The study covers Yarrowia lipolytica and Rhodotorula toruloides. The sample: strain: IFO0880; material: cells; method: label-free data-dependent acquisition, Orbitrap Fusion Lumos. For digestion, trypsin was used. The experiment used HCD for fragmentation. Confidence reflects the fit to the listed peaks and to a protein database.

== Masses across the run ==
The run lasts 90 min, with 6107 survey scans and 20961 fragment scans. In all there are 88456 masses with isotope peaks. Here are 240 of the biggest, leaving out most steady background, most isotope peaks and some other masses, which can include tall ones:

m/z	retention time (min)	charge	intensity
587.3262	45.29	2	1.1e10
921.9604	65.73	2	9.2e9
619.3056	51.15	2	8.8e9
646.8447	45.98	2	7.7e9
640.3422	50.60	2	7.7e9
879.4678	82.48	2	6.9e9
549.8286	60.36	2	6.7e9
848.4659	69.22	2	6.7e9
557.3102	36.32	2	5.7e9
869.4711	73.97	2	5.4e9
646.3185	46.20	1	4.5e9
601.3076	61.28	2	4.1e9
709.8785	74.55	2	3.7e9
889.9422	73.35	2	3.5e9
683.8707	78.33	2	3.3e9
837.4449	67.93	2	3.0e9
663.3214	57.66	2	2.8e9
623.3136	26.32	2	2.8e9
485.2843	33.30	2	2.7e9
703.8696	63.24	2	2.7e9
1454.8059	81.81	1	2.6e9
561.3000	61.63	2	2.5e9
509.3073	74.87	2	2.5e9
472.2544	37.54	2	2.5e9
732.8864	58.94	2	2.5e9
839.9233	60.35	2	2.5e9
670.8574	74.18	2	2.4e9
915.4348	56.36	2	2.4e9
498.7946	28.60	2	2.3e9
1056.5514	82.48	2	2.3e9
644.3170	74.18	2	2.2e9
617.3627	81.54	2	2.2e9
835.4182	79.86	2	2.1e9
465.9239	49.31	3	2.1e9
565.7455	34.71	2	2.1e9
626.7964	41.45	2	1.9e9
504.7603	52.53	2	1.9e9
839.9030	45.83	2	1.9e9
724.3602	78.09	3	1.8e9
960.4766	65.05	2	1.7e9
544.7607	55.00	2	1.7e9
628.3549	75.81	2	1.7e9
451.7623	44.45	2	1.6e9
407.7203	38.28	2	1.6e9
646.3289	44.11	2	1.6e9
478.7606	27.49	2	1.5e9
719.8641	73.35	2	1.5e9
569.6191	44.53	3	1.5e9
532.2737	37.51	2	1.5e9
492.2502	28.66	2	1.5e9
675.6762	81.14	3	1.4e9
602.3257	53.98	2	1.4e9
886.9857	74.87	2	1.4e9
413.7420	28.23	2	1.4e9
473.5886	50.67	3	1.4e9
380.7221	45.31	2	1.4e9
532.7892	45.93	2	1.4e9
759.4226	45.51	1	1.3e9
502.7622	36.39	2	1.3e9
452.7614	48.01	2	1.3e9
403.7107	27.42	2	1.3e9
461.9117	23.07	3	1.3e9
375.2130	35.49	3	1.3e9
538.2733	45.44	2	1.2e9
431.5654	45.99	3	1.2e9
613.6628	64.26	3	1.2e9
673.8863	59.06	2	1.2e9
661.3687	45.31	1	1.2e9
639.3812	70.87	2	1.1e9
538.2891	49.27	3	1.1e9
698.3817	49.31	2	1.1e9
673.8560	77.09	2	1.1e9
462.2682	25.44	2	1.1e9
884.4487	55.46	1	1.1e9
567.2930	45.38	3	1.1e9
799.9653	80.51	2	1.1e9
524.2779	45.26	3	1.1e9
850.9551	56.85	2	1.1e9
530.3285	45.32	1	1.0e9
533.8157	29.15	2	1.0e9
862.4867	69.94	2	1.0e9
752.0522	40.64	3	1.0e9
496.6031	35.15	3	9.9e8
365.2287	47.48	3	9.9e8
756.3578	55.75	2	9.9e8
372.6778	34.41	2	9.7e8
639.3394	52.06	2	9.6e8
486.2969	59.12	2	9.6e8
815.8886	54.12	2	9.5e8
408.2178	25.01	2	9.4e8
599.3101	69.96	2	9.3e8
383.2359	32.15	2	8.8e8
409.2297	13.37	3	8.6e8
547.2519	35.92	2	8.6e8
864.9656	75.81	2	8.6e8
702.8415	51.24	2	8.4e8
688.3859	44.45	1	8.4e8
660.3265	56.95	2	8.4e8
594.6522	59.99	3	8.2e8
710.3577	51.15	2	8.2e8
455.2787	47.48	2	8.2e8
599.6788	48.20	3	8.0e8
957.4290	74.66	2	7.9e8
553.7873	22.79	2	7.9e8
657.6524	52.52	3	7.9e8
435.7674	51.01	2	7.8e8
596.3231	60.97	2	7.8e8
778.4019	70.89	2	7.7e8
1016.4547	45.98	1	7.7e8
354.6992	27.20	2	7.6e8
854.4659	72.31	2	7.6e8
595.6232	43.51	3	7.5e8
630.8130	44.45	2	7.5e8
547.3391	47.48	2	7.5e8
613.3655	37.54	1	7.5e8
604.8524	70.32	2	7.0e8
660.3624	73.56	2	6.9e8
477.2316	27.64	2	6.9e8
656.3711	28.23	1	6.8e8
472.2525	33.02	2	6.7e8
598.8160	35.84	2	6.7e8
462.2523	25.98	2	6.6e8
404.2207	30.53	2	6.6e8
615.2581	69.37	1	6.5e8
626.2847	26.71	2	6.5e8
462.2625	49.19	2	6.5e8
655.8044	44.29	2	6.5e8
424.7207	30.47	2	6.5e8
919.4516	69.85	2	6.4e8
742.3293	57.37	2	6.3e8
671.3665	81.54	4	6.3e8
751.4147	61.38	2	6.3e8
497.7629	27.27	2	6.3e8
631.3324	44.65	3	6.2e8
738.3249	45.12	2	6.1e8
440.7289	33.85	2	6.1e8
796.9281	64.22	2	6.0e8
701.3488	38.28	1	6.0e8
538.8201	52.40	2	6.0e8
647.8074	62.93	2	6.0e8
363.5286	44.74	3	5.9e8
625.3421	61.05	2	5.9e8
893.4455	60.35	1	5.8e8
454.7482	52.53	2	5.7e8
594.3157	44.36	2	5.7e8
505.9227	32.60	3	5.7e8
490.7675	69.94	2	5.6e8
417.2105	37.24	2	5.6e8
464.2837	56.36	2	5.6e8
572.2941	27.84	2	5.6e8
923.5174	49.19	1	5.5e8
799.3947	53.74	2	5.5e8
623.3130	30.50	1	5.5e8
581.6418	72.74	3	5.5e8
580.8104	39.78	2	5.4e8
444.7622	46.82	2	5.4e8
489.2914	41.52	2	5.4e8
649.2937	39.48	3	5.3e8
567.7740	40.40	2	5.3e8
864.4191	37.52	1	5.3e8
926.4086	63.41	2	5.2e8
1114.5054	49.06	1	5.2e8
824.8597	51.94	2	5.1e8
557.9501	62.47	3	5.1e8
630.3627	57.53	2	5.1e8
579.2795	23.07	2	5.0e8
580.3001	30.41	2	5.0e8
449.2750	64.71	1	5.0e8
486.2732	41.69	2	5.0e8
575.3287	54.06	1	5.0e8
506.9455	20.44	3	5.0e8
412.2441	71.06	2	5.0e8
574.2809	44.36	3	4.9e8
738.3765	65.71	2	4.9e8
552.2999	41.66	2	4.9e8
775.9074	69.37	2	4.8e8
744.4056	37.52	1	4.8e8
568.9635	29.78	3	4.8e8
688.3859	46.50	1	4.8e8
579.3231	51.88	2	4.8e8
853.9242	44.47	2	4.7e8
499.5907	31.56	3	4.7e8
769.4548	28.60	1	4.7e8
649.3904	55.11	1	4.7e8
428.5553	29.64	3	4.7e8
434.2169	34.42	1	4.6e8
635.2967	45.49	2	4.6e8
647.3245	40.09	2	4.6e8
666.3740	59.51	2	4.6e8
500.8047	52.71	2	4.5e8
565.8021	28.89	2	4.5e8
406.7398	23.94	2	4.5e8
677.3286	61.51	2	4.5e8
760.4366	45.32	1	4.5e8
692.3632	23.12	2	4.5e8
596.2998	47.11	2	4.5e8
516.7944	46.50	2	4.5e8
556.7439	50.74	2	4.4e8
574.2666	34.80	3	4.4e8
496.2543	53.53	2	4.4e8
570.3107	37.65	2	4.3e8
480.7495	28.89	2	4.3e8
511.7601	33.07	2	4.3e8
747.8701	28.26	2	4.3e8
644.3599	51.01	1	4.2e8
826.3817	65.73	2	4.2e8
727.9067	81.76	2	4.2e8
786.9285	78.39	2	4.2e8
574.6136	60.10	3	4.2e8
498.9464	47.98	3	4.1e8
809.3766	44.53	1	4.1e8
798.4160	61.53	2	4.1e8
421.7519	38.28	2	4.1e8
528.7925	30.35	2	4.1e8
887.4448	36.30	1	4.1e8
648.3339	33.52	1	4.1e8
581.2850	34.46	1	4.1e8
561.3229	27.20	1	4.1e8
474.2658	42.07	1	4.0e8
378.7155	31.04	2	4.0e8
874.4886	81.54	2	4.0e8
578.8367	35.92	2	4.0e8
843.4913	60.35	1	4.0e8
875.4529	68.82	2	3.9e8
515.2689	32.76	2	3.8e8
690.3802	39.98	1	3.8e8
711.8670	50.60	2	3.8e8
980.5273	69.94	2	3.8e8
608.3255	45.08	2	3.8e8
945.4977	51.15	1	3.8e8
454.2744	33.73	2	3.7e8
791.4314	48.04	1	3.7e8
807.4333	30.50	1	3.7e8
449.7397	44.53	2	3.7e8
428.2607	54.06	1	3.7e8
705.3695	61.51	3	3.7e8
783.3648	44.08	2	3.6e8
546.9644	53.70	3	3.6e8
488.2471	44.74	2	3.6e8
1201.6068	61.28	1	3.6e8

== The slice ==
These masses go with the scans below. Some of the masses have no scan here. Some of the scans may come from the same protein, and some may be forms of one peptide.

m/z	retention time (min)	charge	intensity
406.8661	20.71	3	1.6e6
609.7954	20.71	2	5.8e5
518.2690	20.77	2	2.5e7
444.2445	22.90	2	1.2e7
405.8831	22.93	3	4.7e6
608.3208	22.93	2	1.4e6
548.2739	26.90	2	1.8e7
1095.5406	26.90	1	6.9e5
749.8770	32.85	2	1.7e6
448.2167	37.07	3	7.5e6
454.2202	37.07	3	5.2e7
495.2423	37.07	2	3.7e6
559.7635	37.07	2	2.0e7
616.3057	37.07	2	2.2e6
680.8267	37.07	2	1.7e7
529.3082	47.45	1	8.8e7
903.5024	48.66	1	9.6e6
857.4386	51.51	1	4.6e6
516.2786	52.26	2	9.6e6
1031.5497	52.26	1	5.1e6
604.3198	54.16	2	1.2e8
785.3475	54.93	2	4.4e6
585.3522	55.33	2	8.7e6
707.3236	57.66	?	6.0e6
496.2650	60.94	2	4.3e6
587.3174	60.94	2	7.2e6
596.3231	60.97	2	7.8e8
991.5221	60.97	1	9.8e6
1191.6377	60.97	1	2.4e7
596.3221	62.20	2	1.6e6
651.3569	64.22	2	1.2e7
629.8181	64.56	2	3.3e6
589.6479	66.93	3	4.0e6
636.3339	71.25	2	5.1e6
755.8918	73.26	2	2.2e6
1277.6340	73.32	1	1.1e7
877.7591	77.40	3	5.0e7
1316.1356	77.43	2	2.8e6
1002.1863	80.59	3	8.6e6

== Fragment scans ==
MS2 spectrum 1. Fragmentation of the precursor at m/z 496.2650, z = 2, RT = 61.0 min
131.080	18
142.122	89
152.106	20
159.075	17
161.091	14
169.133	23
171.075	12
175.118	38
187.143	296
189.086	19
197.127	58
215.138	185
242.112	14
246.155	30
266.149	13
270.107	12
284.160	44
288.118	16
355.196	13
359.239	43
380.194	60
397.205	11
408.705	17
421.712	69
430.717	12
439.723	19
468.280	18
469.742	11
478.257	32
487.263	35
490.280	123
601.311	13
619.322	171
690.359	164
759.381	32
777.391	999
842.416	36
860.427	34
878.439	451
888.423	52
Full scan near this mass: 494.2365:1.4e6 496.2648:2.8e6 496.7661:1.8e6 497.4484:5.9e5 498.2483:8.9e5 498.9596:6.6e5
Assignments: 175.12 y1 +R; 246.16 y2 +A; 359.24 y3 +L; 490.28 y4 +M; 619.32 y5 +E; 690.36 y6 +A; 777.39 y7 +S; 878.44 y8 +T; 439.72 y8^2+; 215.14 b2 +IT; 601.31 y5-18; 759.38 y7-18; 380.19 y7-18^2+; 860.43 y8-18; 430.72 y8-18^2+; 197.13 b2-18; 284.16 b3-18; 355.20 b4-18; 187.14 a2; 487.26 precursor-18^2+; 131.08 int. SA-28; 159.08 int. SA; 161.09 int. TS-28; 171.08 int. TS-18; 189.09 int. TS; 270.11 int. SAE-18; 288.12 int. SAE
Likeliest peptide: ITSAEMLAR, probability 99%
From: FGENESH: predicted gene_16.44 protein (FGENESH: predicted gene_16.44, A0A0K3CR26)

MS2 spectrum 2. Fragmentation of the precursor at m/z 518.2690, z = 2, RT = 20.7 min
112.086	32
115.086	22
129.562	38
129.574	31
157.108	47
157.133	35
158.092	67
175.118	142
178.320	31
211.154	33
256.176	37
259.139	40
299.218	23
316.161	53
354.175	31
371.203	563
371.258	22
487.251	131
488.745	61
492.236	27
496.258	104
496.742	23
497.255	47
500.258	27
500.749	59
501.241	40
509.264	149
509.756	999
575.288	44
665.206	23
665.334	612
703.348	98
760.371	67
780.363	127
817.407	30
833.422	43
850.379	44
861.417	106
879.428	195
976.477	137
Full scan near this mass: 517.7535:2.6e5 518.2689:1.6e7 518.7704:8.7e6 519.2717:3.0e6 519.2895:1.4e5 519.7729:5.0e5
Assignments: 175.12 y1 +R; 665.33 y6; 780.36 y7 +D; 879.43 y8 +V; 256.18 b2 +RV; 371.20 b3 +D; 575.29 b5 +FG; 703.35 b6 +Q; 760.37 b7 +G; 861.42 b8 +T; 157.11 y1-18; 158.09 y1-17; 259.14 y2-17; 316.16 y3-17; 354.18 b3-17; 500.26 b4-18; 501.24 b4-17; 833.42 a8; 509.26 precursor-18^2+; 509.76 precursor-17^2+; 112.09 R-17 immonium
Likeliest peptide: RVDFGQGTR, probability 99%
From: RNA helicase (FGENESH: predicted gene_5.250, A0A0K3CAT6)

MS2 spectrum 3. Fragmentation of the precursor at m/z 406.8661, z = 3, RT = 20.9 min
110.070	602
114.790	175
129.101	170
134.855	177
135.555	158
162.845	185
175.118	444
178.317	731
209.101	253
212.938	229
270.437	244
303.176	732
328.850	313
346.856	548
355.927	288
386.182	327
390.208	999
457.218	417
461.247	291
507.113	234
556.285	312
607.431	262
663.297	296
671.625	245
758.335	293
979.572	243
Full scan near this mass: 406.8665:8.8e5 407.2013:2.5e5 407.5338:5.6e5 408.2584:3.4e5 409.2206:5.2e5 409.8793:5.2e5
Assignments: 175.12 y1 +R; 303.18 y3 +GA; 390.21 y4 +S; 461.25 y5 +A; 663.30 y7 +SD; 386.18 b3 +TFH; 457.22 b4 +A; 556.29 b5 +V; 758.34 b7 +SD; 209.10 int. HA; 110.07 H immonium
Likeliest peptide: TFHAVSDASGAR, probability 99%
From: BY PROTMAP: gi|472580707|gb|EMS18485.1| Pol II transcription elongation factor [Rhodosporidium toruloides NP11] gi|647402933|emb|CDR49121.1| RHTO0S23e01068g1_1 [Rhodosporidium toruloides] (FGENESH: predicted gene_1.53, A0A0K3C6C1)

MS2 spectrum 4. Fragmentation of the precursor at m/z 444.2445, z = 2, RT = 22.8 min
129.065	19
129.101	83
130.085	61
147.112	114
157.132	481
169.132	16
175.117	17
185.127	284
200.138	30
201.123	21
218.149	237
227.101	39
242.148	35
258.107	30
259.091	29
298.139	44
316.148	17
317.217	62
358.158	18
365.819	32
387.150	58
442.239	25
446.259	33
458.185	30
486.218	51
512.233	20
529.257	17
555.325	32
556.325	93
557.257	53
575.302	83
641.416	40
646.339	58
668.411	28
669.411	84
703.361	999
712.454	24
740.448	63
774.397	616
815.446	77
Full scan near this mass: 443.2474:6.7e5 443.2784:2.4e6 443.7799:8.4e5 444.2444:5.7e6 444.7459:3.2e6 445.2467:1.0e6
Assignments: 147.11 y1 +K; 218.15 y2 +A; 317.22 y3 +V; 446.26 y4 +E; 575.30 y5 +E; 646.34 y6 +A; 703.36 y7 +G; 774.40 y8 +A; 185.13 b2 +LA; 242.15 b3 +G; 129.10 y1-18; 130.09 y1-17; 200.14 y2-18; 201.12 y2-17; 157.13 a2; 129.07 int. AG; 258.11 int. GAE; 259.09 int. EE; 358.16 int. EEV; 387.15 int. GAEE
Likeliest peptide: LAGAEEVAK, probability 99%
From: RNA helicase (Rt10032_c23g6650, A0A511KQL0)

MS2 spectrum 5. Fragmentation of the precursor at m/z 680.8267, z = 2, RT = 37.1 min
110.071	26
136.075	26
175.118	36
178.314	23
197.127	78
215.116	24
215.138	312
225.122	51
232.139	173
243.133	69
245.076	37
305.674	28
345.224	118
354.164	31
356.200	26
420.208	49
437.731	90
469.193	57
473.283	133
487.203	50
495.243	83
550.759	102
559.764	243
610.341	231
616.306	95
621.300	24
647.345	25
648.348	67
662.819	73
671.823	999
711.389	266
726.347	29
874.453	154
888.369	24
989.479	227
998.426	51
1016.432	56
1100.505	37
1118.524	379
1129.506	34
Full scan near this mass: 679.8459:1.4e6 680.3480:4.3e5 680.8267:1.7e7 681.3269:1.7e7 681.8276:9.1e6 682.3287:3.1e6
Assignments: 175.12 y1 +R; 232.14 y2 +G; 345.22 y3 +I; 473.28 y4 +Q; 610.34 y5 +H; 305.67 y5^2+; 711.39 y6 +T; 356.20 y6^2+; 874.45 y7 +Y; 437.73 y7^2+; 989.48 y8 +D; 495.24 y8^2+; 1118.52 y9 +E; 559.76 y9^2+; 616.31 y10^2+ +I; 243.13 b2 +EI; 487.20 b4 +ED; 888.37 b7 +YTH; 1016.43 b8 +Q; 1129.51 b9 +I; 215.12 y2-17; 1100.51 y9-18; 550.76 y9-18^2+; 225.12 b2-18; 354.16 b3-18; 469.19 b4-18; 998.43 b8-18; 215.14 a2; 671.82 precursor-18^2+; 245.08 int. ED; 110.07 H immonium; 136.08 Y immonium
Likeliest peptide: EIEDYTHQIGR, probability 99%
From: RNA helicase (Rt10032_c23g6650, A0A511KQL0)

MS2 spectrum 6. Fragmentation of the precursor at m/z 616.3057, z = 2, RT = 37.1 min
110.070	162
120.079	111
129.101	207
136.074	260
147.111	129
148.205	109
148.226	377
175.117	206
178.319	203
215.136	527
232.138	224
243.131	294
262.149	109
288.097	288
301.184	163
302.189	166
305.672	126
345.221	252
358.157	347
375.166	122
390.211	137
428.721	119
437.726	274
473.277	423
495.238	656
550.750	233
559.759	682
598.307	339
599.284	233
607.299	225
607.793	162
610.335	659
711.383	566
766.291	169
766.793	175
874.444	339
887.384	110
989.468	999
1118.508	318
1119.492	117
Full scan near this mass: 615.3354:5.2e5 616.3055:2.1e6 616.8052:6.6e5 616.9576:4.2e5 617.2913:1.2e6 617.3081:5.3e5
Against scan 5, the neutral mass is about 129.04 Da lighter. The two peak together, so the shorter may have broken off the longer in the ion source. Recurring here: that scan's y5^2+, y6, y7, y7^2+, y8, y8^2+, y9 and y9^2+. Moved by the same mass: that scan's b4 to 358.16 (b3 here), b8 to 887.38 (b7 here).
Assignments: 175.12 y1 +R; 232.14 y2 +G; 345.22 y3 +I; 473.28 y4 +Q; 610.34 y5 +H; 305.67 y5^2+; 711.38 y6 +T; 874.44 y7 +Y; 437.73 y7^2+; 989.47 y8 +D; 495.24 y8^2+; 1118.51 y9 +E; 559.76 y9^2+; 243.13 b2 +IE; 358.16 b3 +D; 887.38 b7; 428.72 y7-18^2+; 550.75 y9-18^2+; 215.14 a2; 607.30 precursor-18^2+; 607.79 precursor-17^2+; 110.07 H immonium; 136.07 Y immonium
Likeliest peptide: IEDYTHQIGR, probability 99%
From: RNA helicase (Rt10032_c23g6650, A0A511KQL0)

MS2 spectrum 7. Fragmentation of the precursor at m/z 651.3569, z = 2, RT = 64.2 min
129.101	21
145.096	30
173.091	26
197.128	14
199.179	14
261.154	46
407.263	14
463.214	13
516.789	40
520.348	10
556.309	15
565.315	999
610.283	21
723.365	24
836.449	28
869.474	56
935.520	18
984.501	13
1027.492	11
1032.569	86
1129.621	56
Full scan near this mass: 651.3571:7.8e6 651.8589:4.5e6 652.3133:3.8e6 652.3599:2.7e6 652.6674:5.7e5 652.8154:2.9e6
Assignments: 261.15 y2 +NK; 463.21 y4 +SD; 610.28 y5 +F; 723.37 y6 +I; 836.45 y7 +I; 935.52 y8 +V; 1032.57 y9 +P; 516.79 y9^2+; 1129.62 y10 +P; 565.32 y10^2+; 173.09 b2 +TA; 129.10 y1-18; 556.31 y10-18^2+; 145.10 a2; 197.13 int. PV; 407.26 int. PPVI; 520.35 int. PPVII
Likeliest peptide: TAPPVIIFSDNK, probability 99%
From: RNA helicase (Rt10032_c23g6650, A0A511KQL0)

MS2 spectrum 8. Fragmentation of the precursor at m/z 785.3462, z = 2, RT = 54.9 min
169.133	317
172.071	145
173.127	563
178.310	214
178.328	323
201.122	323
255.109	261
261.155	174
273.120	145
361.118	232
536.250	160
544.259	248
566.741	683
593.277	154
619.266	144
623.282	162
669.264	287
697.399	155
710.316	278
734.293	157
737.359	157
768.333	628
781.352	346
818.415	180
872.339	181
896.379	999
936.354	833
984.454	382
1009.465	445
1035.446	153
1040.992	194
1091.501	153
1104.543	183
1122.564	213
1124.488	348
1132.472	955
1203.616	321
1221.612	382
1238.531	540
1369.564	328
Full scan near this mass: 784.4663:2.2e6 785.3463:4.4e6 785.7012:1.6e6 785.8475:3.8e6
Assignments: 536.25 y4; 623.28 y5 +S; 710.32 y6 +S; 781.35 y7 +A; 896.38 y8 +D; 1009.47 y9 +I; 1124.49 y10 +D; 1238.53 y11 +N; 1369.56 y12 +M; 201.12 b2 +SI; 173.13 a2; 361.12 int. MND
Likeliest peptide: SIMNDIDASSTMER, probability 99%
From: FGENESH: predicted gene_16.44 protein (FGENESH: predicted gene_16.44, A0A0K3CR26)

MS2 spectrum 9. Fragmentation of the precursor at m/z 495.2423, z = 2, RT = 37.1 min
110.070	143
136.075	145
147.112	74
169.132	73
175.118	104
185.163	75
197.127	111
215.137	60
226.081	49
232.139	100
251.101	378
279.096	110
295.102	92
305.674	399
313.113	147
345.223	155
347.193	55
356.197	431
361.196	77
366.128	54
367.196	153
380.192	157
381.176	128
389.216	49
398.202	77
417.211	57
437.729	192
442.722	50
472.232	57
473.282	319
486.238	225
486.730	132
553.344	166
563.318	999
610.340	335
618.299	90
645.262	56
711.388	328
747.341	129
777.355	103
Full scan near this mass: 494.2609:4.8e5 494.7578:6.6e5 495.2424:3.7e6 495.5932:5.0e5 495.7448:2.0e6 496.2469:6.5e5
Against scan 6, this peptide measures about 242.13 Da lighter. The two peak together, so the shorter may have broken off the longer in the ion source. The peaks in common include scan 6's y1, y2, y3, y4, y5, y5^2+, y6 and y7^2+. Shifted by that mass: scan 6's b7 to 645.26 (b5 here).
Assignments: 175.12 y1 +R; 232.14 y2 +G; 345.22 y3 +I; 473.28 y4 +Q; 610.34 y5 +H; 305.67 y5^2+; 711.39 y6 +T; 356.20 y6^2+; 437.73 y7^2+ +Y; 279.10 b2 +DY; 645.26 b5 +THQ; 347.19 y6-18^2+; 251.10 a2; 486.24 precursor-18^2+; 486.73 precursor-17^2+; 110.07 H immonium; 136.08 Y immonium
Likeliest peptide: DYTHQIGR, probability 99%
From: RNA helicase (Rt10032_c23g6650, A0A511KQL0)

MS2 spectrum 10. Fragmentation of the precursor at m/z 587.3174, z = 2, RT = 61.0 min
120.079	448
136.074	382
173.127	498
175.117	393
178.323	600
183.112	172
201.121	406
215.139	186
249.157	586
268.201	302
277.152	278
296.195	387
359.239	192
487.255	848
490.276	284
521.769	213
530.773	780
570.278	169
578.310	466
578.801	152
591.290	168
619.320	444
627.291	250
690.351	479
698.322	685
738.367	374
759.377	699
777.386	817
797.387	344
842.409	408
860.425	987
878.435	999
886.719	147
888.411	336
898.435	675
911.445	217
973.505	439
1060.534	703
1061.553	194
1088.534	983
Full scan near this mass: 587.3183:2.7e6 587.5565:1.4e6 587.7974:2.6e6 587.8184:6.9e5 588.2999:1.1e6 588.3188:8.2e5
Against scan 1, the neutral mass is about 182.10 Da heavier. The two peak together, so the shorter may have broken off the longer in the ion source. Recurring here: scan 1's y1, y3, y4, y5, y6 and y7. Moved by the same mass, divided by the ion's charge: that scan's y8 to 1060.53 (y10 here), y8^2+ to 530.77 (y10^2+ here).
Assignments: 175.12 y1 +R; 359.24 y3 +LA; 490.28 y4 +M; 619.32 y5 +E; 690.35 y6 +A; 777.39 y7 +S; 860.43 y8 +T[Dehydrated]; 973.51 y9 +I; 487.26 y9^2+; 1060.53 y10 +S; 530.77 y10^2+; 201.12 b2 +LS; 759.38 y7-18; 842.41 y8-18; 521.77 y10-18^2+; 183.11 b2-18; 296.20 b3-18; 797.39 b8-18; 173.13 a2; 578.31 precursor-18^2+; 578.80 precursor-17^2+
Likeliest peptide: LSIT[Dehydrated]SAEMLAR, probability 55%; LSITS[Dehydrated]AEMLAR, probability 30%
Same sequence; the site is what is uncertain.
From: FGENESH: predicted gene_16.44 protein (FGENESH: predicted gene_16.44, A0A0K3CR26)

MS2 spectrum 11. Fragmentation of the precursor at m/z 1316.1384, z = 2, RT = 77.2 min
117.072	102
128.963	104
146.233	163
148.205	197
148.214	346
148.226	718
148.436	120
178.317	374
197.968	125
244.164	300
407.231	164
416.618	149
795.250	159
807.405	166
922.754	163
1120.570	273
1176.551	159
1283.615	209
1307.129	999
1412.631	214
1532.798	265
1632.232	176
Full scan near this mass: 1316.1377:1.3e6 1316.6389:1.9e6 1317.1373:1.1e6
Assignments: 244.16 y2 +PK; 407.23 y3 +Y; 1120.57 y10; 1532.80 y14; 1283.62 b11; 1412.63 b12 +E; 1307.13 precursor-18^2+
Likeliest peptide: EQNFSDLQHAIEVGQQATDLYPK, probability 90%
From: BY PROTMAP: gi|472580707|gb|EMS18485.1| Pol II transcription elongation factor [Rhodosporidium toruloides NP11] gi|647402933|emb|CDR49121.1| RHTO0S23e01068g1_1 [Rhodosporidium toruloides] (FGENESH: predicted gene_1.53, A0A0K3C6C1)

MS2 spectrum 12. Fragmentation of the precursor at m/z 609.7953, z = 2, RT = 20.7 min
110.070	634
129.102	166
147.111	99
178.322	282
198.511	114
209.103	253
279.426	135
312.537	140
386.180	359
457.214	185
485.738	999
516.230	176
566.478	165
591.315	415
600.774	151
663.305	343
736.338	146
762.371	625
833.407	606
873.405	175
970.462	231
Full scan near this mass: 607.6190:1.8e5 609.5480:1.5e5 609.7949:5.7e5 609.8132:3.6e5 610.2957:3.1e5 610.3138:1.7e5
The same neutral mass as scan 3, in a different charge state and at about the same time. Shared peaks include that scan's b3, b4 and y7.
Assignments: 663.31 y7; 762.37 y8 +V; 833.41 y9 +A; 970.46 y10 +H; 485.74 y10^2+; 386.18 b3 +TFH; 457.21 b4 +A; 209.10 int. HA; 110.07 H immonium
Likeliest peptide: TFHAVSDASGAR, probability 90%
From: BY PROTMAP: gi|472580707|gb|EMS18485.1| Pol II transcription elongation factor [Rhodosporidium toruloides NP11] gi|647402933|emb|CDR49121.1| RHTO0S23e01068g1_1 [Rhodosporidium toruloides] (FGENESH: predicted gene_1.53, A0A0K3C6C1)

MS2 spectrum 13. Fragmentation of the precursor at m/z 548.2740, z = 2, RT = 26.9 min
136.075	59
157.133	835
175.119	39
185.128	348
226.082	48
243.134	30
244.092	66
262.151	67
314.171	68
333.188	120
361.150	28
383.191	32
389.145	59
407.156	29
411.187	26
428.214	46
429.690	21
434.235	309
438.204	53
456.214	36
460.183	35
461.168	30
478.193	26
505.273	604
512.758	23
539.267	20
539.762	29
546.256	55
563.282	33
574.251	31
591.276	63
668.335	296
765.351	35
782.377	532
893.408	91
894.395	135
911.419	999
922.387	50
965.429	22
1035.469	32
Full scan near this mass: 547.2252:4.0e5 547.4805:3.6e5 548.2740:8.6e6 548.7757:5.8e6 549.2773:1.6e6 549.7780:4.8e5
Assignments: 175.12 y1 +R; 262.15 y2 +S; 333.19 y3 +A; 434.24 y4 +T; 505.27 y5 +A; 668.34 y6 +Y; 782.38 y7 +N; 911.42 y8 +E; 456.21 y8^2+; 512.76 y9^2+ +I; 185.13 b2 +AI; 314.17 b3 +E; 428.21 b4 +N; 591.28 b5 +Y; 765.35 y7-17; 893.41 y8-18; 894.40 y8-17; 411.19 b4-17; 574.25 b5-17; 157.13 a2; 563.28 a5; 539.27 precursor-18^2+; 539.76 precursor-17^2+; 226.08 int. EN-18; 243.13 int. IE; 244.09 int. EN; 389.15 int. ENY-18; 407.16 int. ENY; 478.19 int. ENYA; 136.08 Y immonium
Likeliest peptide: AIENYATASR, probability 99%
From: BY PROTMAP: gi|472580707|gb|EMS18485.1| Pol II transcription elongation factor [Rhodosporidium toruloides NP11] gi|647402933|emb|CDR49121.1| RHTO0S23e01068g1_1 [Rhodosporidium toruloides] (FGENESH: predicted gene_1.53, A0A0K3C6C1)

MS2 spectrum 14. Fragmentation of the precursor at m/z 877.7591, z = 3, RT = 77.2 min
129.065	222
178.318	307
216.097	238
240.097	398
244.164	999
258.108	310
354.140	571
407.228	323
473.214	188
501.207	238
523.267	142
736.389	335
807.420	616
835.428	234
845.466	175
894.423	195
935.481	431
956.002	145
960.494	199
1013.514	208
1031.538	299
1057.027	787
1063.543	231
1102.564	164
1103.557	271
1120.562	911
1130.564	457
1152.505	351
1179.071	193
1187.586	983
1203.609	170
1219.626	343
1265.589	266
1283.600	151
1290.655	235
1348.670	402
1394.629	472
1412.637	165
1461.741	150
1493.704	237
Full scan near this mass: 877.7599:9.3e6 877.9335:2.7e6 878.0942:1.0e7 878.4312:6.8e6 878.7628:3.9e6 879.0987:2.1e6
Same neutral mass as scan 11, at another charge and at about the same time. The peaks in common include scan 11's b11, b12, y2, y3 and y10.
Assignments: 244.16 y2 +PK; 407.23 y3 +Y; 736.39 y6 +TDL; 807.42 y7 +A; 935.48 y8 +Q; 1063.54 y9 +Q; 1120.56 y10 +G; 1219.63 y11 +V; 1348.67 y12 +E; 1461.74 y13 +I; 835.43 y15^2+ +HA; 956.00 y17^2+ +LQ; 1013.51 y18^2+ +D; 1057.03 y19^2+ +S; 1130.56 y20^2+ +F; 1187.59 y21^2+ +N; 258.11 b2 +EQ; 1283.60 b11; 1412.64 b12 +E; 523.27 y9-18^2+; 1179.07 y21-17^2+; 240.10 b2-18; 354.14 b3-18; 501.21 b4-18; 1152.51 b10-18; 1265.59 b11-18; 1394.63 b12-18; 1493.70 b13-18
Likeliest peptide: EQNFSDLQHAIEVGQQATDLYPK, probability 99%
From: BY PROTMAP: gi|472580707|gb|EMS18485.1| Pol II transcription elongation factor [Rhodosporidium toruloides NP11] gi|647402933|emb|CDR49121.1| RHTO0S23e01068g1_1 [Rhodosporidium toruloides] (FGENESH: predicted gene_1.53, A0A0K3C6C1)
Another precursor seems to contribute: SQTFSTAADGQTAVEIK/2 at m/z 877.43, with 216.10 b2; 845.47 y8; 960.49 y9; 1031.54 y10; 1102.56 y11; 1290.66 y13

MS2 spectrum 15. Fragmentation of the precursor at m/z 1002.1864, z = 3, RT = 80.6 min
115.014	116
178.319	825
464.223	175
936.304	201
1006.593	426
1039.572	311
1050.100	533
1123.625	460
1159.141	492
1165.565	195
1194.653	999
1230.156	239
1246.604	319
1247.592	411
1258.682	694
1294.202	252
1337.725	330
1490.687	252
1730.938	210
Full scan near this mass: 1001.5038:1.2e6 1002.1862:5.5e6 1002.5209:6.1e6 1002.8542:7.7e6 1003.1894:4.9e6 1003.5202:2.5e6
Assignments: 1039.57 y11; 1006.59 y20^2+; 1050.10 y21^2+ +S; 1123.63 y22^2+ +M[Oxidation]; 1159.14 y23^2+ +A; 1194.65 y24^2+ +A; 1230.16 y25^2+ +A; 1258.68 y26^2+ +G; 1294.20 y27^2+ +A; 1337.73 y28^2+ +S
Likeliest peptide: DNTSAGAAAM[Oxidation]SPIASHLLLQGGPLAAQNALK, probability 90%
From: BY PROTMAP: gi|472580707|gb|EMS18485.1| Pol II transcription elongation factor [Rhodosporidium toruloides NP11] gi|647402933|emb|CDR49121.1| RHTO0S23e01068g1_1 [Rhodosporidium toruloides] (FGENESH: predicted gene_1.53, A0A0K3C6C1)

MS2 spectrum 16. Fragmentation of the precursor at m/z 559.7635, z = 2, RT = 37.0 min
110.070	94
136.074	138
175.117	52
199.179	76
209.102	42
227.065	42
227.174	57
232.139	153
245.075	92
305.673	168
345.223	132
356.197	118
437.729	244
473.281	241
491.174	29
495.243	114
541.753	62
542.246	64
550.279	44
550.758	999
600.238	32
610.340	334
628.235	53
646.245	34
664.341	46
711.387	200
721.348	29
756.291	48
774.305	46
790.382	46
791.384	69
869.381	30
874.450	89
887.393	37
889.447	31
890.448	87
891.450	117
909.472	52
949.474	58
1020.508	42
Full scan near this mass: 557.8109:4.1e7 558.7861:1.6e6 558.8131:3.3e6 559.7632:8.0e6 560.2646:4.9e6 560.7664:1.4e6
Against scan 6, this peptide measures about 113.08 Da lighter. The two peak together, so the shorter may have broken off the longer in the ion source. Shared peaks include scan 6's y3, y4, y5, y5^2+, y6, y7, y7^2+ and y8^2+. Shifted by that mass: scan 6's b3 to 245.08 (b2 here), b7 to 774.31 (b6 here).
Assignments: 175.12 y1 +R; 232.14 y2 +G; 345.22 y3 +I; 473.28 y4 +Q; 610.34 y5 +H; 305.67 y5^2+; 711.39 y6 +T; 356.20 y6^2+; 874.45 y7 +Y; 437.73 y7^2+; 495.24 y8^2+ +D; 245.08 b2 +ED; 646.25 b5 +YTH; 774.31 b6 +Q; 887.39 b7 +I; 227.07 b2-18; 491.17 b4-18; 628.24 b5-18; 756.29 b6-18; 869.38 b7-18; 550.76 precursor-18^2+; 110.07 H immonium; 136.07 Y immonium
Likeliest peptide: EDYTHQIGR, probability 99%
From: RNA helicase (Rt10032_c23g6650, A0A511KQL0)

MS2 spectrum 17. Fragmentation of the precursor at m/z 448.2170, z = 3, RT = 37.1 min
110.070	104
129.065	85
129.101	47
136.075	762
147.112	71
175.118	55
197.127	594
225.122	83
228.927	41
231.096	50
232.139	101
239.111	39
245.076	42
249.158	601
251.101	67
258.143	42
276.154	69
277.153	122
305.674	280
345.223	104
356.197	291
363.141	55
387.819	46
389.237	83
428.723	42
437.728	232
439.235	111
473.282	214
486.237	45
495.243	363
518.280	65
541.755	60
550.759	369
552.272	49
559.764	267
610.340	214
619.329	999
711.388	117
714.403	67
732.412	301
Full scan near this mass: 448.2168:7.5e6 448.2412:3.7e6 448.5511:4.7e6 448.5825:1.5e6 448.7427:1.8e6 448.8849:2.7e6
Compared with scan 5, this peptide measures about 18.01 Da lighter. Shared peaks include scan 5's y4, y5, y5^2+, y6, y6^2+, y7^2+, y8^2+ and y9^2+. Moved by the same mass: that scan's b2 to 225.12.
Assignments: 175.12 y1 +R; 232.14 y2 +G; 345.22 y3 +I; 473.28 y4 +Q; 610.34 y5 +H; 305.67 y5^2+; 711.39 y6 +T; 356.20 y6^2+; 437.73 y7^2+ +Y; 495.24 y8^2+ +D; 559.76 y9^2+ +E; 225.12 b2 +[Glu->pyro-Glu]-EI; 428.72 y7-18^2+; 486.24 y8-18^2+; 550.76 y9-18^2+; 197.13 a2; 239.11 int. TH; 245.08 int. ED; 110.07 H immonium; 136.08 Y immonium
Likeliest peptide: [Glu->pyro-Glu]-EIEDYTHQIGR, probability 65%; anything else, probability 35%
From: RNA helicase (Rt10032_c23g6650, A0A511KQL0), if the peptide is right

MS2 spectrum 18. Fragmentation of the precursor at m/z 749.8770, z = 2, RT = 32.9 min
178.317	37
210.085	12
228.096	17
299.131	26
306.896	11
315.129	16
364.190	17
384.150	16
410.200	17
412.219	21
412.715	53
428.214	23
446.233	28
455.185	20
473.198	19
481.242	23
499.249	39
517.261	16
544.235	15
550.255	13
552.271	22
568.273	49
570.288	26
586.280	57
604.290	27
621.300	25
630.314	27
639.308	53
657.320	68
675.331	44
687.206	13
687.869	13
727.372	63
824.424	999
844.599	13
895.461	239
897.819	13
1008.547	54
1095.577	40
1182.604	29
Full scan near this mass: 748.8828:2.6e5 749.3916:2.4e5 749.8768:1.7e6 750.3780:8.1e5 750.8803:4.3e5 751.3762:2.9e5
Assignments: 446.23 y4; 630.31 y6 +PS; 727.37 y7 +P; 824.42 y8 +P; 412.72 y8^2+; 895.46 y9 +A; 1008.55 y10 +L; 1095.58 y11 +S; 1182.60 y12 +S; 604.29 b7; 675.33 b8 +A; 228.10 b3-18; 299.13 b4-18; 473.20 b6-18; 586.28 b7-18; 657.32 b8-18
Likeliest peptide: ASSASSLAPPPSPSSR, probability 99%
From: BY PROTMAP: gi|342320869|gb|EGU12807.1| Proteophosphoglycan ppg4 [Rhodotorula glutinis ATCC 204091] (FGENESH: predicted gene_5.139, A0A0K3CCU6)

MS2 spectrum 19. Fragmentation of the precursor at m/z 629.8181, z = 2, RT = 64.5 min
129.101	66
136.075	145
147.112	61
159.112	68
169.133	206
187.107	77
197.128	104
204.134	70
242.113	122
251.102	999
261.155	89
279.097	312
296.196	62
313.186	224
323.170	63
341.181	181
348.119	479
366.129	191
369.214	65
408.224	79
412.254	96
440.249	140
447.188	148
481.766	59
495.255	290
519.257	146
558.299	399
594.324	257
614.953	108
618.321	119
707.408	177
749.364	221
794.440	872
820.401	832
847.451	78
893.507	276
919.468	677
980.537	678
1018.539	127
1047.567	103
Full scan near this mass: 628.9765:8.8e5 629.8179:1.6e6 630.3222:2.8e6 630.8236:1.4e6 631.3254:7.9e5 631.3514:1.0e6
Assignments: 147.11 y1 +K; 261.16 y2 +N; 408.22 y3 +F; 495.26 y4 +S; 594.32 y5 +V; 707.41 y6 +I; 794.44 y7 +S; 893.51 y8 +V; 980.54 y9 +S; 279.10 b2 +DY; 366.13 b3 +S; 129.10 y1-18; 481.77 y9-18^2+; 348.12 b3-18; 447.19 b4-18; 251.10 a2; 159.11 int. SV-28; 187.11 int. SV; 136.08 Y immonium
Likeliest peptide: DYSVSIVSFNK, probability 99%
From: FGENESH: predicted gene_16.44 protein (FGENESH: predicted gene_16.44, A0A0K3CR26)

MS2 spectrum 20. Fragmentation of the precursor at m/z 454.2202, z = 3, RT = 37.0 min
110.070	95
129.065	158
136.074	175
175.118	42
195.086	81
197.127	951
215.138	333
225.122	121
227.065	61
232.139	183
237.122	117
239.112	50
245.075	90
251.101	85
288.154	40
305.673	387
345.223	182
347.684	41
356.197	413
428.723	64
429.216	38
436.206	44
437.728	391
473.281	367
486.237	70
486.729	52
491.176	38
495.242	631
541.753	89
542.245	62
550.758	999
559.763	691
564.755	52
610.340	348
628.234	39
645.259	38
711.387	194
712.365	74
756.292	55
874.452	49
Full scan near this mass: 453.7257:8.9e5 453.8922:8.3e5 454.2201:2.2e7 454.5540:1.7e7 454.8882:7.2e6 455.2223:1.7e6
Same neutral mass as scan 5, in a different charge state and at about the same time. Recurring here: scan 5's y5, y5^2+, y6, y6^2+, y7, y7^2+, y8^2+ and y9^2+.
Assignments: 175.12 y1 +R; 232.14 y2 +G; 345.22 y3 +I; 473.28 y4 +Q; 610.34 y5 +H; 305.67 y5^2+; 711.39 y6 +T; 356.20 y6^2+; 874.45 y7 +Y; 437.73 y7^2+; 495.24 y8^2+ +D; 559.76 y9^2+ +E; 347.68 y6-17^2+; 428.72 y7-18^2+; 429.22 y7-17^2+; 486.24 y8-18^2+; 486.73 y8-17^2+; 550.76 y9-18^2+; 225.12 b2-18; 215.14 a2; 227.07 int. ED-18; 239.11 int. TH; 245.08 int. ED; 110.07 H immonium; 136.07 Y immonium
Likeliest peptide: EIEDYTHQIGR, probability 99%
From: RNA helicase (Rt10032_c23g6650, A0A511KQL0)

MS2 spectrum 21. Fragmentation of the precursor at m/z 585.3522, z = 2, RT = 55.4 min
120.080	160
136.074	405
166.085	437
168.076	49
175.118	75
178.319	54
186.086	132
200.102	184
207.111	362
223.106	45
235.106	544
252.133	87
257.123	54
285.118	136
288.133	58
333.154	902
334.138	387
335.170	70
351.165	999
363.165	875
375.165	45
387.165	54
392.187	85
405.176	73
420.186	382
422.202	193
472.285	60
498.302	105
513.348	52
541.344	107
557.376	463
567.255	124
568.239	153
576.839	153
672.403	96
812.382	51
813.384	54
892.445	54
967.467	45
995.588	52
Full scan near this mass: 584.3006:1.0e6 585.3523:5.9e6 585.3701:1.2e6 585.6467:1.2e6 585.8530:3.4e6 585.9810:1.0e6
Assignments: none
Likeliest peptide: none found

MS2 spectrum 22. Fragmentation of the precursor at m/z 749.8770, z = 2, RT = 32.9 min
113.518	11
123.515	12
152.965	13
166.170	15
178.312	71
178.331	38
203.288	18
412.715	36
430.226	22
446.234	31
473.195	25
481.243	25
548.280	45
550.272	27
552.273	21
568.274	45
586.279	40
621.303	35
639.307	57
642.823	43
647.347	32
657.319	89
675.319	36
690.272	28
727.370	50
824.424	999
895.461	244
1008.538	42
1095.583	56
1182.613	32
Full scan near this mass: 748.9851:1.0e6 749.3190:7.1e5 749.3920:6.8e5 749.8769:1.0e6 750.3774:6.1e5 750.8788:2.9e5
The same precursor as scan 18 and at about the same time. The peaks in common include scan 18's y4, y7, y8, y8^2+, y9, y10, y11 and y12.
Assignments: 446.23 y4; 727.37 y7 +PPS; 824.42 y8 +P; 412.72 y8^2+; 895.46 y9 +A; 1008.54 y10 +L; 1095.58 y11 +S; 1182.61 y12 +S; 473.20 b6-18; 586.28 b7-18; 657.32 b8-18
Likeliest peptide: ASSASSLAPPPSPSSR, probability 90%
From: BY PROTMAP: gi|342320869|gb|EGU12807.1| Proteophosphoglycan ppg4 [Rhodotorula glutinis ATCC 204091] (FGENESH: predicted gene_5.139, A0A0K3CCU6)

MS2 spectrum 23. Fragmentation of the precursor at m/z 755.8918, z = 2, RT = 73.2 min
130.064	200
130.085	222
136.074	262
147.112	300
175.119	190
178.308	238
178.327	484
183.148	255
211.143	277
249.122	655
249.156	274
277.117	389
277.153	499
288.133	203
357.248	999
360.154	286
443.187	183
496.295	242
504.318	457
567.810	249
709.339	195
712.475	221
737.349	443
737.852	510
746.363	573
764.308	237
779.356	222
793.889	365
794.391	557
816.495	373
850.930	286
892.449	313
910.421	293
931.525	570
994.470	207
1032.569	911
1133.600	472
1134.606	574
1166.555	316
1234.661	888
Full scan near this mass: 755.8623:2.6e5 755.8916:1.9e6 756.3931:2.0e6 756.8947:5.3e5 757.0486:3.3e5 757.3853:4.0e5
Assignments: 147.11 y1 +K; 357.25 y3 +PI; 504.32 y4 +F; 816.50 y7 +AQL; 931.53 y8 +D; 1032.57 y9 +T; 1234.66 y11 +TT; 277.12 b2 +EF; 130.09 y1-17; 360.15 b3-18; 249.12 a2; 183.15 int. PI-28; 211.14 int. PI
Likeliest peptide: EFTTTDAQLFPIK, probability 99%
From: FGENESH: predicted gene_16.44 protein (FGENESH: predicted gene_16.44, A0A0K3CR26)

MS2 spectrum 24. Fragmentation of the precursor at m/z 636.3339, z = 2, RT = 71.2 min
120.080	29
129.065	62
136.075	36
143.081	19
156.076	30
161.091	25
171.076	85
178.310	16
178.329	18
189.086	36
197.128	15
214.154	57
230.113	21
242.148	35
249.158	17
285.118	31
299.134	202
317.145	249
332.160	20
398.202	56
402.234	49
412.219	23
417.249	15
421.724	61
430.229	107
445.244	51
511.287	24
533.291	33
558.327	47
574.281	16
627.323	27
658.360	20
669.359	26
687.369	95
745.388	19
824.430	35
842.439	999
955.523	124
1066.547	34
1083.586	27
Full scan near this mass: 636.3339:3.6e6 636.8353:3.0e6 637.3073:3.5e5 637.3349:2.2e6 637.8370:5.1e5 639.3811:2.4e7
Assignments: 156.08 y1 +H; 285.12 y2 +E; 398.20 y3 +L; 511.29 y4 +I; 658.36 y5 +F; 745.39 y6 +S; 842.44 y7 +P; 421.72 y7^2+; 955.52 y8 +I; 1083.59 y9 +Q; 189.09 b2 +ST; 317.15 b3 +Q; 430.23 b4 +I; 824.43 y7-18; 1066.55 y9-17; 533.29 y9-18^2+; 171.08 b2-18; 299.13 b3-18; 412.22 b4-18; 161.09 a2; 402.23 a4; 627.32 precursor-18^2+; 214.15 int. QI-28; 230.11 int. TQ; 242.15 int. QI; 332.16 int. PSF; 445.24 int. IPSF; 558.33 int. PSFIL; 687.37 int. PSFILE; 120.08 F immonium
Likeliest peptide: STQIPSFILEH, probability 99%
From: RNA helicase (FGENESH: predicted gene_5.250, A0A0K3CAT6)

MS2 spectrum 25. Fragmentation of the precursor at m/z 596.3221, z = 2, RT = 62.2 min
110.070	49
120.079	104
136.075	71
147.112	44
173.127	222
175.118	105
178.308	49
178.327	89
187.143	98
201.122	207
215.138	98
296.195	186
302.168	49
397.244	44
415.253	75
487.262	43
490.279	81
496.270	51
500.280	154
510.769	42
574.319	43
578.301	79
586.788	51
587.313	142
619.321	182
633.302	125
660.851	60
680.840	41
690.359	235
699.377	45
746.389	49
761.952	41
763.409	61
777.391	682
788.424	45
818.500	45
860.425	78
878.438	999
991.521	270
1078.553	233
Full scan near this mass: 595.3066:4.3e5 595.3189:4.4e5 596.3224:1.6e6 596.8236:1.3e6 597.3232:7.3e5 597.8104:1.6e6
Compared with scan 1, this peptide measures about 200.11 Da heavier. Shared peaks include scan 1's y1, y4, y5, y6, y7 and y8. Moved by the same mass: that scan's b2 to 415.25 (b4 here).
Assignments: 175.12 y1 +R; 490.28 y4 +MLA; 619.32 y5 +E; 690.36 y6 +A; 777.39 y7 +S; 878.44 y8 +T; 991.52 y9 +I; 1078.55 y10 +S; 201.12 b2 +LS; 415.25 b4 +IT; 860.43 y8-18; 487.26 y9-18^2+; 296.20 b3-18; 397.24 b4-18; 173.13 a2; 587.31 precursor-18^2+; 187.14 int. IT-28; 215.14 int. IT; 302.17 int. SIT
Likeliest peptide: LSITSAEMLAR, probability 99%
From: FGENESH: predicted gene_16.44 protein (FGENESH: predicted gene_16.44, A0A0K3CR26)

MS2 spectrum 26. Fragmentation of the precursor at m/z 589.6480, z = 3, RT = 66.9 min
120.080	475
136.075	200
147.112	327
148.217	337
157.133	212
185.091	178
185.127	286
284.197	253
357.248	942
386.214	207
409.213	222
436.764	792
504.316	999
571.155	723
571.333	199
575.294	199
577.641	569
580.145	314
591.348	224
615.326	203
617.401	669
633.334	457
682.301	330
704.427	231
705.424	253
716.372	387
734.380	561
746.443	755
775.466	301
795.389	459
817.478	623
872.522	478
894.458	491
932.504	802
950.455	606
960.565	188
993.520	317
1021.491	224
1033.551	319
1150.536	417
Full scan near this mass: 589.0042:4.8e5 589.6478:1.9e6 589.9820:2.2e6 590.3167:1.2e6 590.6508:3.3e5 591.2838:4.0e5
Against scan 23, this peptide measures about 256.15 Da heavier. Recurring here: that scan's y1, y3 and y4.
Assignments: 147.11 y1 +K; 357.25 y3 +PI; 504.32 y4 +F; 617.40 y5 +L; 746.44 y6 +Q[Deamidated]; 817.48 y7 +A; 932.50 y8 +D; 1033.55 y9 +T; 633.33 b5; 734.38 b6 +T; 950.46 b8 +TD; 1021.49 b9 +A; 1150.54 b10 +Q[Deamidated]; 120.08 b2-17^2+; 615.33 b5-18; 716.37 b6-18; 409.21 b7-18^2+
Likeliest peptide: VREFTTTDAQ[Deamidated]LFPIK, probability 99%
From: FGENESH: predicted gene_16.44 protein (FGENESH: predicted gene_16.44, A0A0K3CR26)

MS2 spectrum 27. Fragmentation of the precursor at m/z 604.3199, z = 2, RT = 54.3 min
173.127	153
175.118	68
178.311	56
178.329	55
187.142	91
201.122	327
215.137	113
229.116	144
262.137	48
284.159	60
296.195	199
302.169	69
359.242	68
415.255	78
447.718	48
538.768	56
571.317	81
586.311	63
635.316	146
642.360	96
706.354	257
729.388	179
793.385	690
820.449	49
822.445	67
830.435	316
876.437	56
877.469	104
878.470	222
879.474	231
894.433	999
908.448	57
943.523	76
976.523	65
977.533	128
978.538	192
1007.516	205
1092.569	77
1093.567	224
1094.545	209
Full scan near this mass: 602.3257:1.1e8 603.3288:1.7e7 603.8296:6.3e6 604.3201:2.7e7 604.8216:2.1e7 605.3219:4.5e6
Compared with scan 25, the neutral mass is about 16.00 Da heavier. Shared peaks include that scan's b2, b4 and y1. Shifted by that mass: scan 25's y5 to 635.32, y6 to 706.35, y7 to 793.39, y8 to 894.43, y9 to 1007.52.
Assignments: 175.12 y1 +R; 359.24 y3 +LA; 635.32 y5 +EM[Oxidation]; 706.35 y6 +A; 793.39 y7 +S; 894.43 y8 +T; 447.72 y8^2+; 1007.52 y9 +I; 1094.55 y10 +S; 201.12 b2 +LS; 415.26 b4 +IT; 571.32 y5-64; 729.39 y7-64; 830.44 y8-64; 943.52 y9-64; 538.77 y10-18^2+; 296.20 b3-18; 173.13 a2; 187.14 int. IT-28; 215.14 int. IT; 284.16 int. SIT-18; 302.17 int. SIT
Likeliest peptide: LSITSAEM[Oxidation]LAR, probability 99%
From: FGENESH: predicted gene_16.44 protein (FGENESH: predicted gene_16.44, A0A0K3CR26)

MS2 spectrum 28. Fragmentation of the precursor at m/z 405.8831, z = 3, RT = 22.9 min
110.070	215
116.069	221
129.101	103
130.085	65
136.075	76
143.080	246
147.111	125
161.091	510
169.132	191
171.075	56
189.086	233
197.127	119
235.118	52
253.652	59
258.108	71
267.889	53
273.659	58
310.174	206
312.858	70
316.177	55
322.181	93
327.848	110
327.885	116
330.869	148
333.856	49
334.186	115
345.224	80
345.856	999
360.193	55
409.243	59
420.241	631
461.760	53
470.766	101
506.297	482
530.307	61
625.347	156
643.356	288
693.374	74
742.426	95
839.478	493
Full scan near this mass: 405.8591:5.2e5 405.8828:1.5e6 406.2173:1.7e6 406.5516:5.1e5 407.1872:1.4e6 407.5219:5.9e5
Assignments: 147.11 y1 +K; 310.17 y2 +Y; 409.24 y3 +V; 506.30 y4 +P; 253.65 y4^2+; 643.36 y5 +H; 322.18 y5^2+; 742.43 y6 +V; 839.48 y7 +P; 420.24 y7^2+; 470.77 y8^2+ +T; 189.09 b2 +TS; 129.10 y1-18; 130.09 y1-17; 461.76 y8-18^2+; 171.08 b2-18; 258.11 b3-18; 161.09 a2; 169.13 int. PV-28; 197.13 int. PV; 235.12 int. HP; 334.19 int. PVH; 360.19 int. PVY; 530.31 int. PVHPV; 693.37 int. PVHPVY; 110.07 H immonium; 136.08 Y immonium
Likeliest peptide: TSSTPVHPVYK, probability 99%
From: RHTO0S02e13168g1_1 (RHTO0S_02e13168g, A0A061AJI5)

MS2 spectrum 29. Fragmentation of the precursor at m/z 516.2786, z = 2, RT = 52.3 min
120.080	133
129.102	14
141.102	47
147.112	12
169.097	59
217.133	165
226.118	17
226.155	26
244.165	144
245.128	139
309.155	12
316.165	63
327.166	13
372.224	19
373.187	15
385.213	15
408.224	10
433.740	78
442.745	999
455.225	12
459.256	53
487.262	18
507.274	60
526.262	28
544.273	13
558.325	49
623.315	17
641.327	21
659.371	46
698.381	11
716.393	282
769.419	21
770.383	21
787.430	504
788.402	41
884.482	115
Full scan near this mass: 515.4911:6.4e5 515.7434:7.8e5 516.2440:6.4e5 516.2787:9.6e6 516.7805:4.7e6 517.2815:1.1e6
Assignments: 147.11 y1 +K; 244.17 y2 +P; 372.22 y4 +GA; 459.26 y5 +S; 558.33 y6 +V; 659.37 y7 +T; 716.39 y8 +G; 787.43 y9 +A; 884.48 y10 +P; 442.75 y10^2+; 245.13 b2 +FP; 316.17 b3 +A; 373.19 b4 +G; 129.10 y1-18; 226.16 y2-18; 698.38 y8-18; 769.42 y9-18; 385.21 y9-18^2+; 433.74 y10-18^2+; 770.38 b9-18; 217.13 a2; 507.27 precursor-18^2+; 141.10 int. PA-28; 169.10 int. PA; 226.12 int. PAG; 327.17 int. PAGT; 120.08 F immonium
Likeliest peptide: FPAGTVSGAPK, probability 99%
From: ADC synthase (FGENESH: predicted gene_7.14, A0A0K3CFQ4)

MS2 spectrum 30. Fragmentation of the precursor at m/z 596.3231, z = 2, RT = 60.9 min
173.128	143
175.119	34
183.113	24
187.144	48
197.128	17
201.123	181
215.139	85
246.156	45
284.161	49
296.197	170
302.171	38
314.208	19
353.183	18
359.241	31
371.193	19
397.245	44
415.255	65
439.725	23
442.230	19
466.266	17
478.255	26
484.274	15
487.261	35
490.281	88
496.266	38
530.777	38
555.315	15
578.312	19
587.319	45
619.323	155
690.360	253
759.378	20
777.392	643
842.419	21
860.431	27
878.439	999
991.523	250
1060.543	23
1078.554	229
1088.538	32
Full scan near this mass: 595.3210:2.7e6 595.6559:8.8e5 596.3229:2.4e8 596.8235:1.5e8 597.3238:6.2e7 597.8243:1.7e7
The same precursor as scan 25. Shared peaks include scan 25's y1, y4, y5, y6, y7, y8, y9 and y10.
Assignments: 175.12 y1 +R; 246.16 y2 +A; 359.24 y3 +L; 490.28 y4 +M; 619.32 y5 +E; 690.36 y6 +A; 777.39 y7 +S; 878.44 y8 +T; 439.73 y8^2+; 991.52 y9 +I; 496.27 y9^2+; 1078.55 y10 +S; 201.12 b2 +LS; 314.21 b3 +I; 415.26 b4 +T; 759.38 y7-18; 860.43 y8-18; 487.26 y9-18^2+; 1060.54 y10-18; 530.78 y10-18^2+; 183.11 b2-18; 296.20 b3-18; 397.25 b4-18; 484.27 b5-18; 555.32 b6-18; 173.13 a2; 587.32 precursor-18^2+; 187.14 int. IT-28; 197.13 int. IT-18; 215.14 int. IT; 284.16 int. SIT-18; 302.17 int. SIT
Likeliest peptide: LSITSAEMLAR, probability 99%
From: FGENESH: predicted gene_16.44 protein (FGENESH: predicted gene_16.44, A0A0K3CR26)

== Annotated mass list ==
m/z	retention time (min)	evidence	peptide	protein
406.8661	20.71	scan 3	TFHAVSDASGAR	BY PROTMAP: gi|472580707|gb|EMS18485.1| Pol II transcription elongation factor [Rhodosporidium toruloides NP11] gi|647402933|emb|CDR49121.1| RHTO0S23e01068g1_1 [Rhodosporidium toruloides] (A0A0K3C6C1)
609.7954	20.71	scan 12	TFHAVSDASGAR	BY PROTMAP: gi|472580707|gb|EMS18485.1| Pol II transcription elongation factor [Rhodosporidium toruloides NP11] gi|647402933|emb|CDR49121.1| RHTO0S23e01068g1_1 [Rhodosporidium toruloides] (A0A0K3C6C1)
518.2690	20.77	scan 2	RVDFGQGTR	RNA helicase (A0A0K3CAT6)
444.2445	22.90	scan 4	LAGAEEVAK	RNA helicase (A0A511KQL0)
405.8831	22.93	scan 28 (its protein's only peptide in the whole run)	TSSTPVHPVYK	RHTO0S02e13168g1_1 (A0A061AJI5) (rests on one peptide)
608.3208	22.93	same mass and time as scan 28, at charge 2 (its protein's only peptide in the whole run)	TSSTPVHPVYK	RHTO0S02e13168g1_1 (A0A061AJI5) (rests on one peptide)
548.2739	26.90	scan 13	AIENYATASR	BY PROTMAP: gi|472580707|gb|EMS18485.1| Pol II transcription elongation factor [Rhodosporidium toruloides NP11] gi|647402933|emb|CDR49121.1| RHTO0S23e01068g1_1 [Rhodosporidium toruloides] (A0A0K3C6C1)
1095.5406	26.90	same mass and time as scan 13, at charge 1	AIENYATASR	BY PROTMAP: gi|472580707|gb|EMS18485.1| Pol II transcription elongation factor [Rhodosporidium toruloides NP11] gi|647402933|emb|CDR49121.1| RHTO0S23e01068g1_1 [Rhodosporidium toruloides] (A0A0K3C6C1)
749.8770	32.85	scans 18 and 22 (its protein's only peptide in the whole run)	ASSASSLAPPPSPSSR	BY PROTMAP: gi|342320869|gb|EGU12807.1| Proteophosphoglycan ppg4 [Rhodotorula glutinis ATCC 204091] (A0A0K3CCU6) (rests on one peptide)
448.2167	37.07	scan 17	[Glu->pyro-Glu]-EIEDYTHQIGR (uncertain)	RNA helicase (A0A511KQL0), if the peptide is right
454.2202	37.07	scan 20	EIEDYTHQIGR	RNA helicase (A0A511KQL0)
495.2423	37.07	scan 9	DYTHQIGR	RNA helicase (A0A511KQL0)
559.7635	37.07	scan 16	EDYTHQIGR	RNA helicase (A0A511KQL0)
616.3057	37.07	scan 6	IEDYTHQIGR	RNA helicase (A0A511KQL0)
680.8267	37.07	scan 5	EIEDYTHQIGR	RNA helicase (A0A511KQL0)
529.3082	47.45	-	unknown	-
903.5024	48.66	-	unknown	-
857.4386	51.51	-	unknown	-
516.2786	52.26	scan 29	FPAGTVSGAPK	ADC synthase (A0A0K3CFQ4)
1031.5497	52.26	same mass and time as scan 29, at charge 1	FPAGTVSGAPK	ADC synthase (A0A0K3CFQ4)
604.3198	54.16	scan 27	LSITSAEM[Oxidation]LAR	FGENESH: predicted gene_16.44 protein (A0A0K3CR26)
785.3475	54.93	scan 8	SIMNDIDASSTMER	FGENESH: predicted gene_16.44 protein (A0A0K3CR26)
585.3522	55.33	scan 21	unknown	-
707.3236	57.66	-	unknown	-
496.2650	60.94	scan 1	ITSAEMLAR	FGENESH: predicted gene_16.44 protein (A0A0K3CR26)
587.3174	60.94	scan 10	LSIT[Dehydrated]SAEMLAR (site uncertain)	FGENESH: predicted gene_16.44 protein (A0A0K3CR26)
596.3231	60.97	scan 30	LSITSAEMLAR	FGENESH: predicted gene_16.44 protein (A0A0K3CR26)
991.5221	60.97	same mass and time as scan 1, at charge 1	ITSAEMLAR	FGENESH: predicted gene_16.44 protein (A0A0K3CR26)
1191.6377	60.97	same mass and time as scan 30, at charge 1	LSITSAEMLAR	FGENESH: predicted gene_16.44 protein (A0A0K3CR26)
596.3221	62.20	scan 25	LSITSAEMLAR	FGENESH: predicted gene_16.44 protein (A0A0K3CR26)
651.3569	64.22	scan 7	TAPPVIIFSDNK	RNA helicase (A0A511KQL0)
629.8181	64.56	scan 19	DYSVSIVSFNK	FGENESH: predicted gene_16.44 protein (A0A0K3CR26)
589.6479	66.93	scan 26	VREFTTTDAQ[Deamidated]LFPIK	FGENESH: predicted gene_16.44 protein (A0A0K3CR26)
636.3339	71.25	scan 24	STQIPSFILEH	RNA helicase (A0A0K3CAT6)
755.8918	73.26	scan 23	EFTTTDAQLFPIK	FGENESH: predicted gene_16.44 protein (A0A0K3CR26)
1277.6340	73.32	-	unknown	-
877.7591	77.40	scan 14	EQNFSDLQHAIEVGQQATDLYPK	BY PROTMAP: gi|472580707|gb|EMS18485.1| Pol II transcription elongation factor [Rhodosporidium toruloides NP11] gi|647402933|emb|CDR49121.1| RHTO0S23e01068g1_1 [Rhodosporidium toruloides] (A0A0K3C6C1)
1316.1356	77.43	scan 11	EQNFSDLQHAIEVGQQATDLYPK	BY PROTMAP: gi|472580707|gb|EMS18485.1| Pol II transcription elongation factor [Rhodosporidium toruloides NP11] gi|647402933|emb|CDR49121.1| RHTO0S23e01068g1_1 [Rhodosporidium toruloides] (A0A0K3C6C1)
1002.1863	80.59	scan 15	DNTSAGAAAM[Oxidation]SPIASHLLLQGGPLAAQNALK	BY PROTMAP: gi|472580707|gb|EMS18485.1| Pol II transcription elongation factor [Rhodosporidium toruloides NP11] gi|647402933|emb|CDR49121.1| RHTO0S23e01068g1_1 [Rhodosporidium toruloides] (A0A0K3C6C1)

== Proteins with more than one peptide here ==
- Scans 1, 8, 10, 19, 23, 25, 26, 27 and 30: 6 peptides of FGENESH: predicted gene_16.44 protein (FGENESH: predicted gene_16.44, A0A0K3CR26). These scans cover residues 207-217, 289-302, 388-402 and 724-734 of its 793 residues.
- Scans 2 and 24: 2 peptides of RNA helicase (FGENESH: predicted gene_5.250, A0A0K3CAT6). These scans cover residues 722-732 and 1390-1398 of its 1525 residues.
- Scans 3, 11, 12, 13, 14 and 15: 4 peptides of BY PROTMAP: gi|472580707|gb|EMS18485.1| Pol II transcription elongation factor [Rhodosporidium toruloides NP11] gi|647402933|emb|CDR49121.1| RHTO0S23e01068g1_1 [Rhodosporidium toruloides] (FGENESH: predicted gene_1.53, A0A0K3C6C1). These scans cover residues 337-367, 472-483, 897-906 and 931-953 of its 1222 residues.
- Scans 4, 5, 6, 7, 9, 16 and 20: 6 peptides of RNA helicase (Rt10032_c23g6650, A0A511KQL0). These scans cover residues 145-153, 450-461 and 531-541 of its 1066 residues. Scan 17 may belong here too.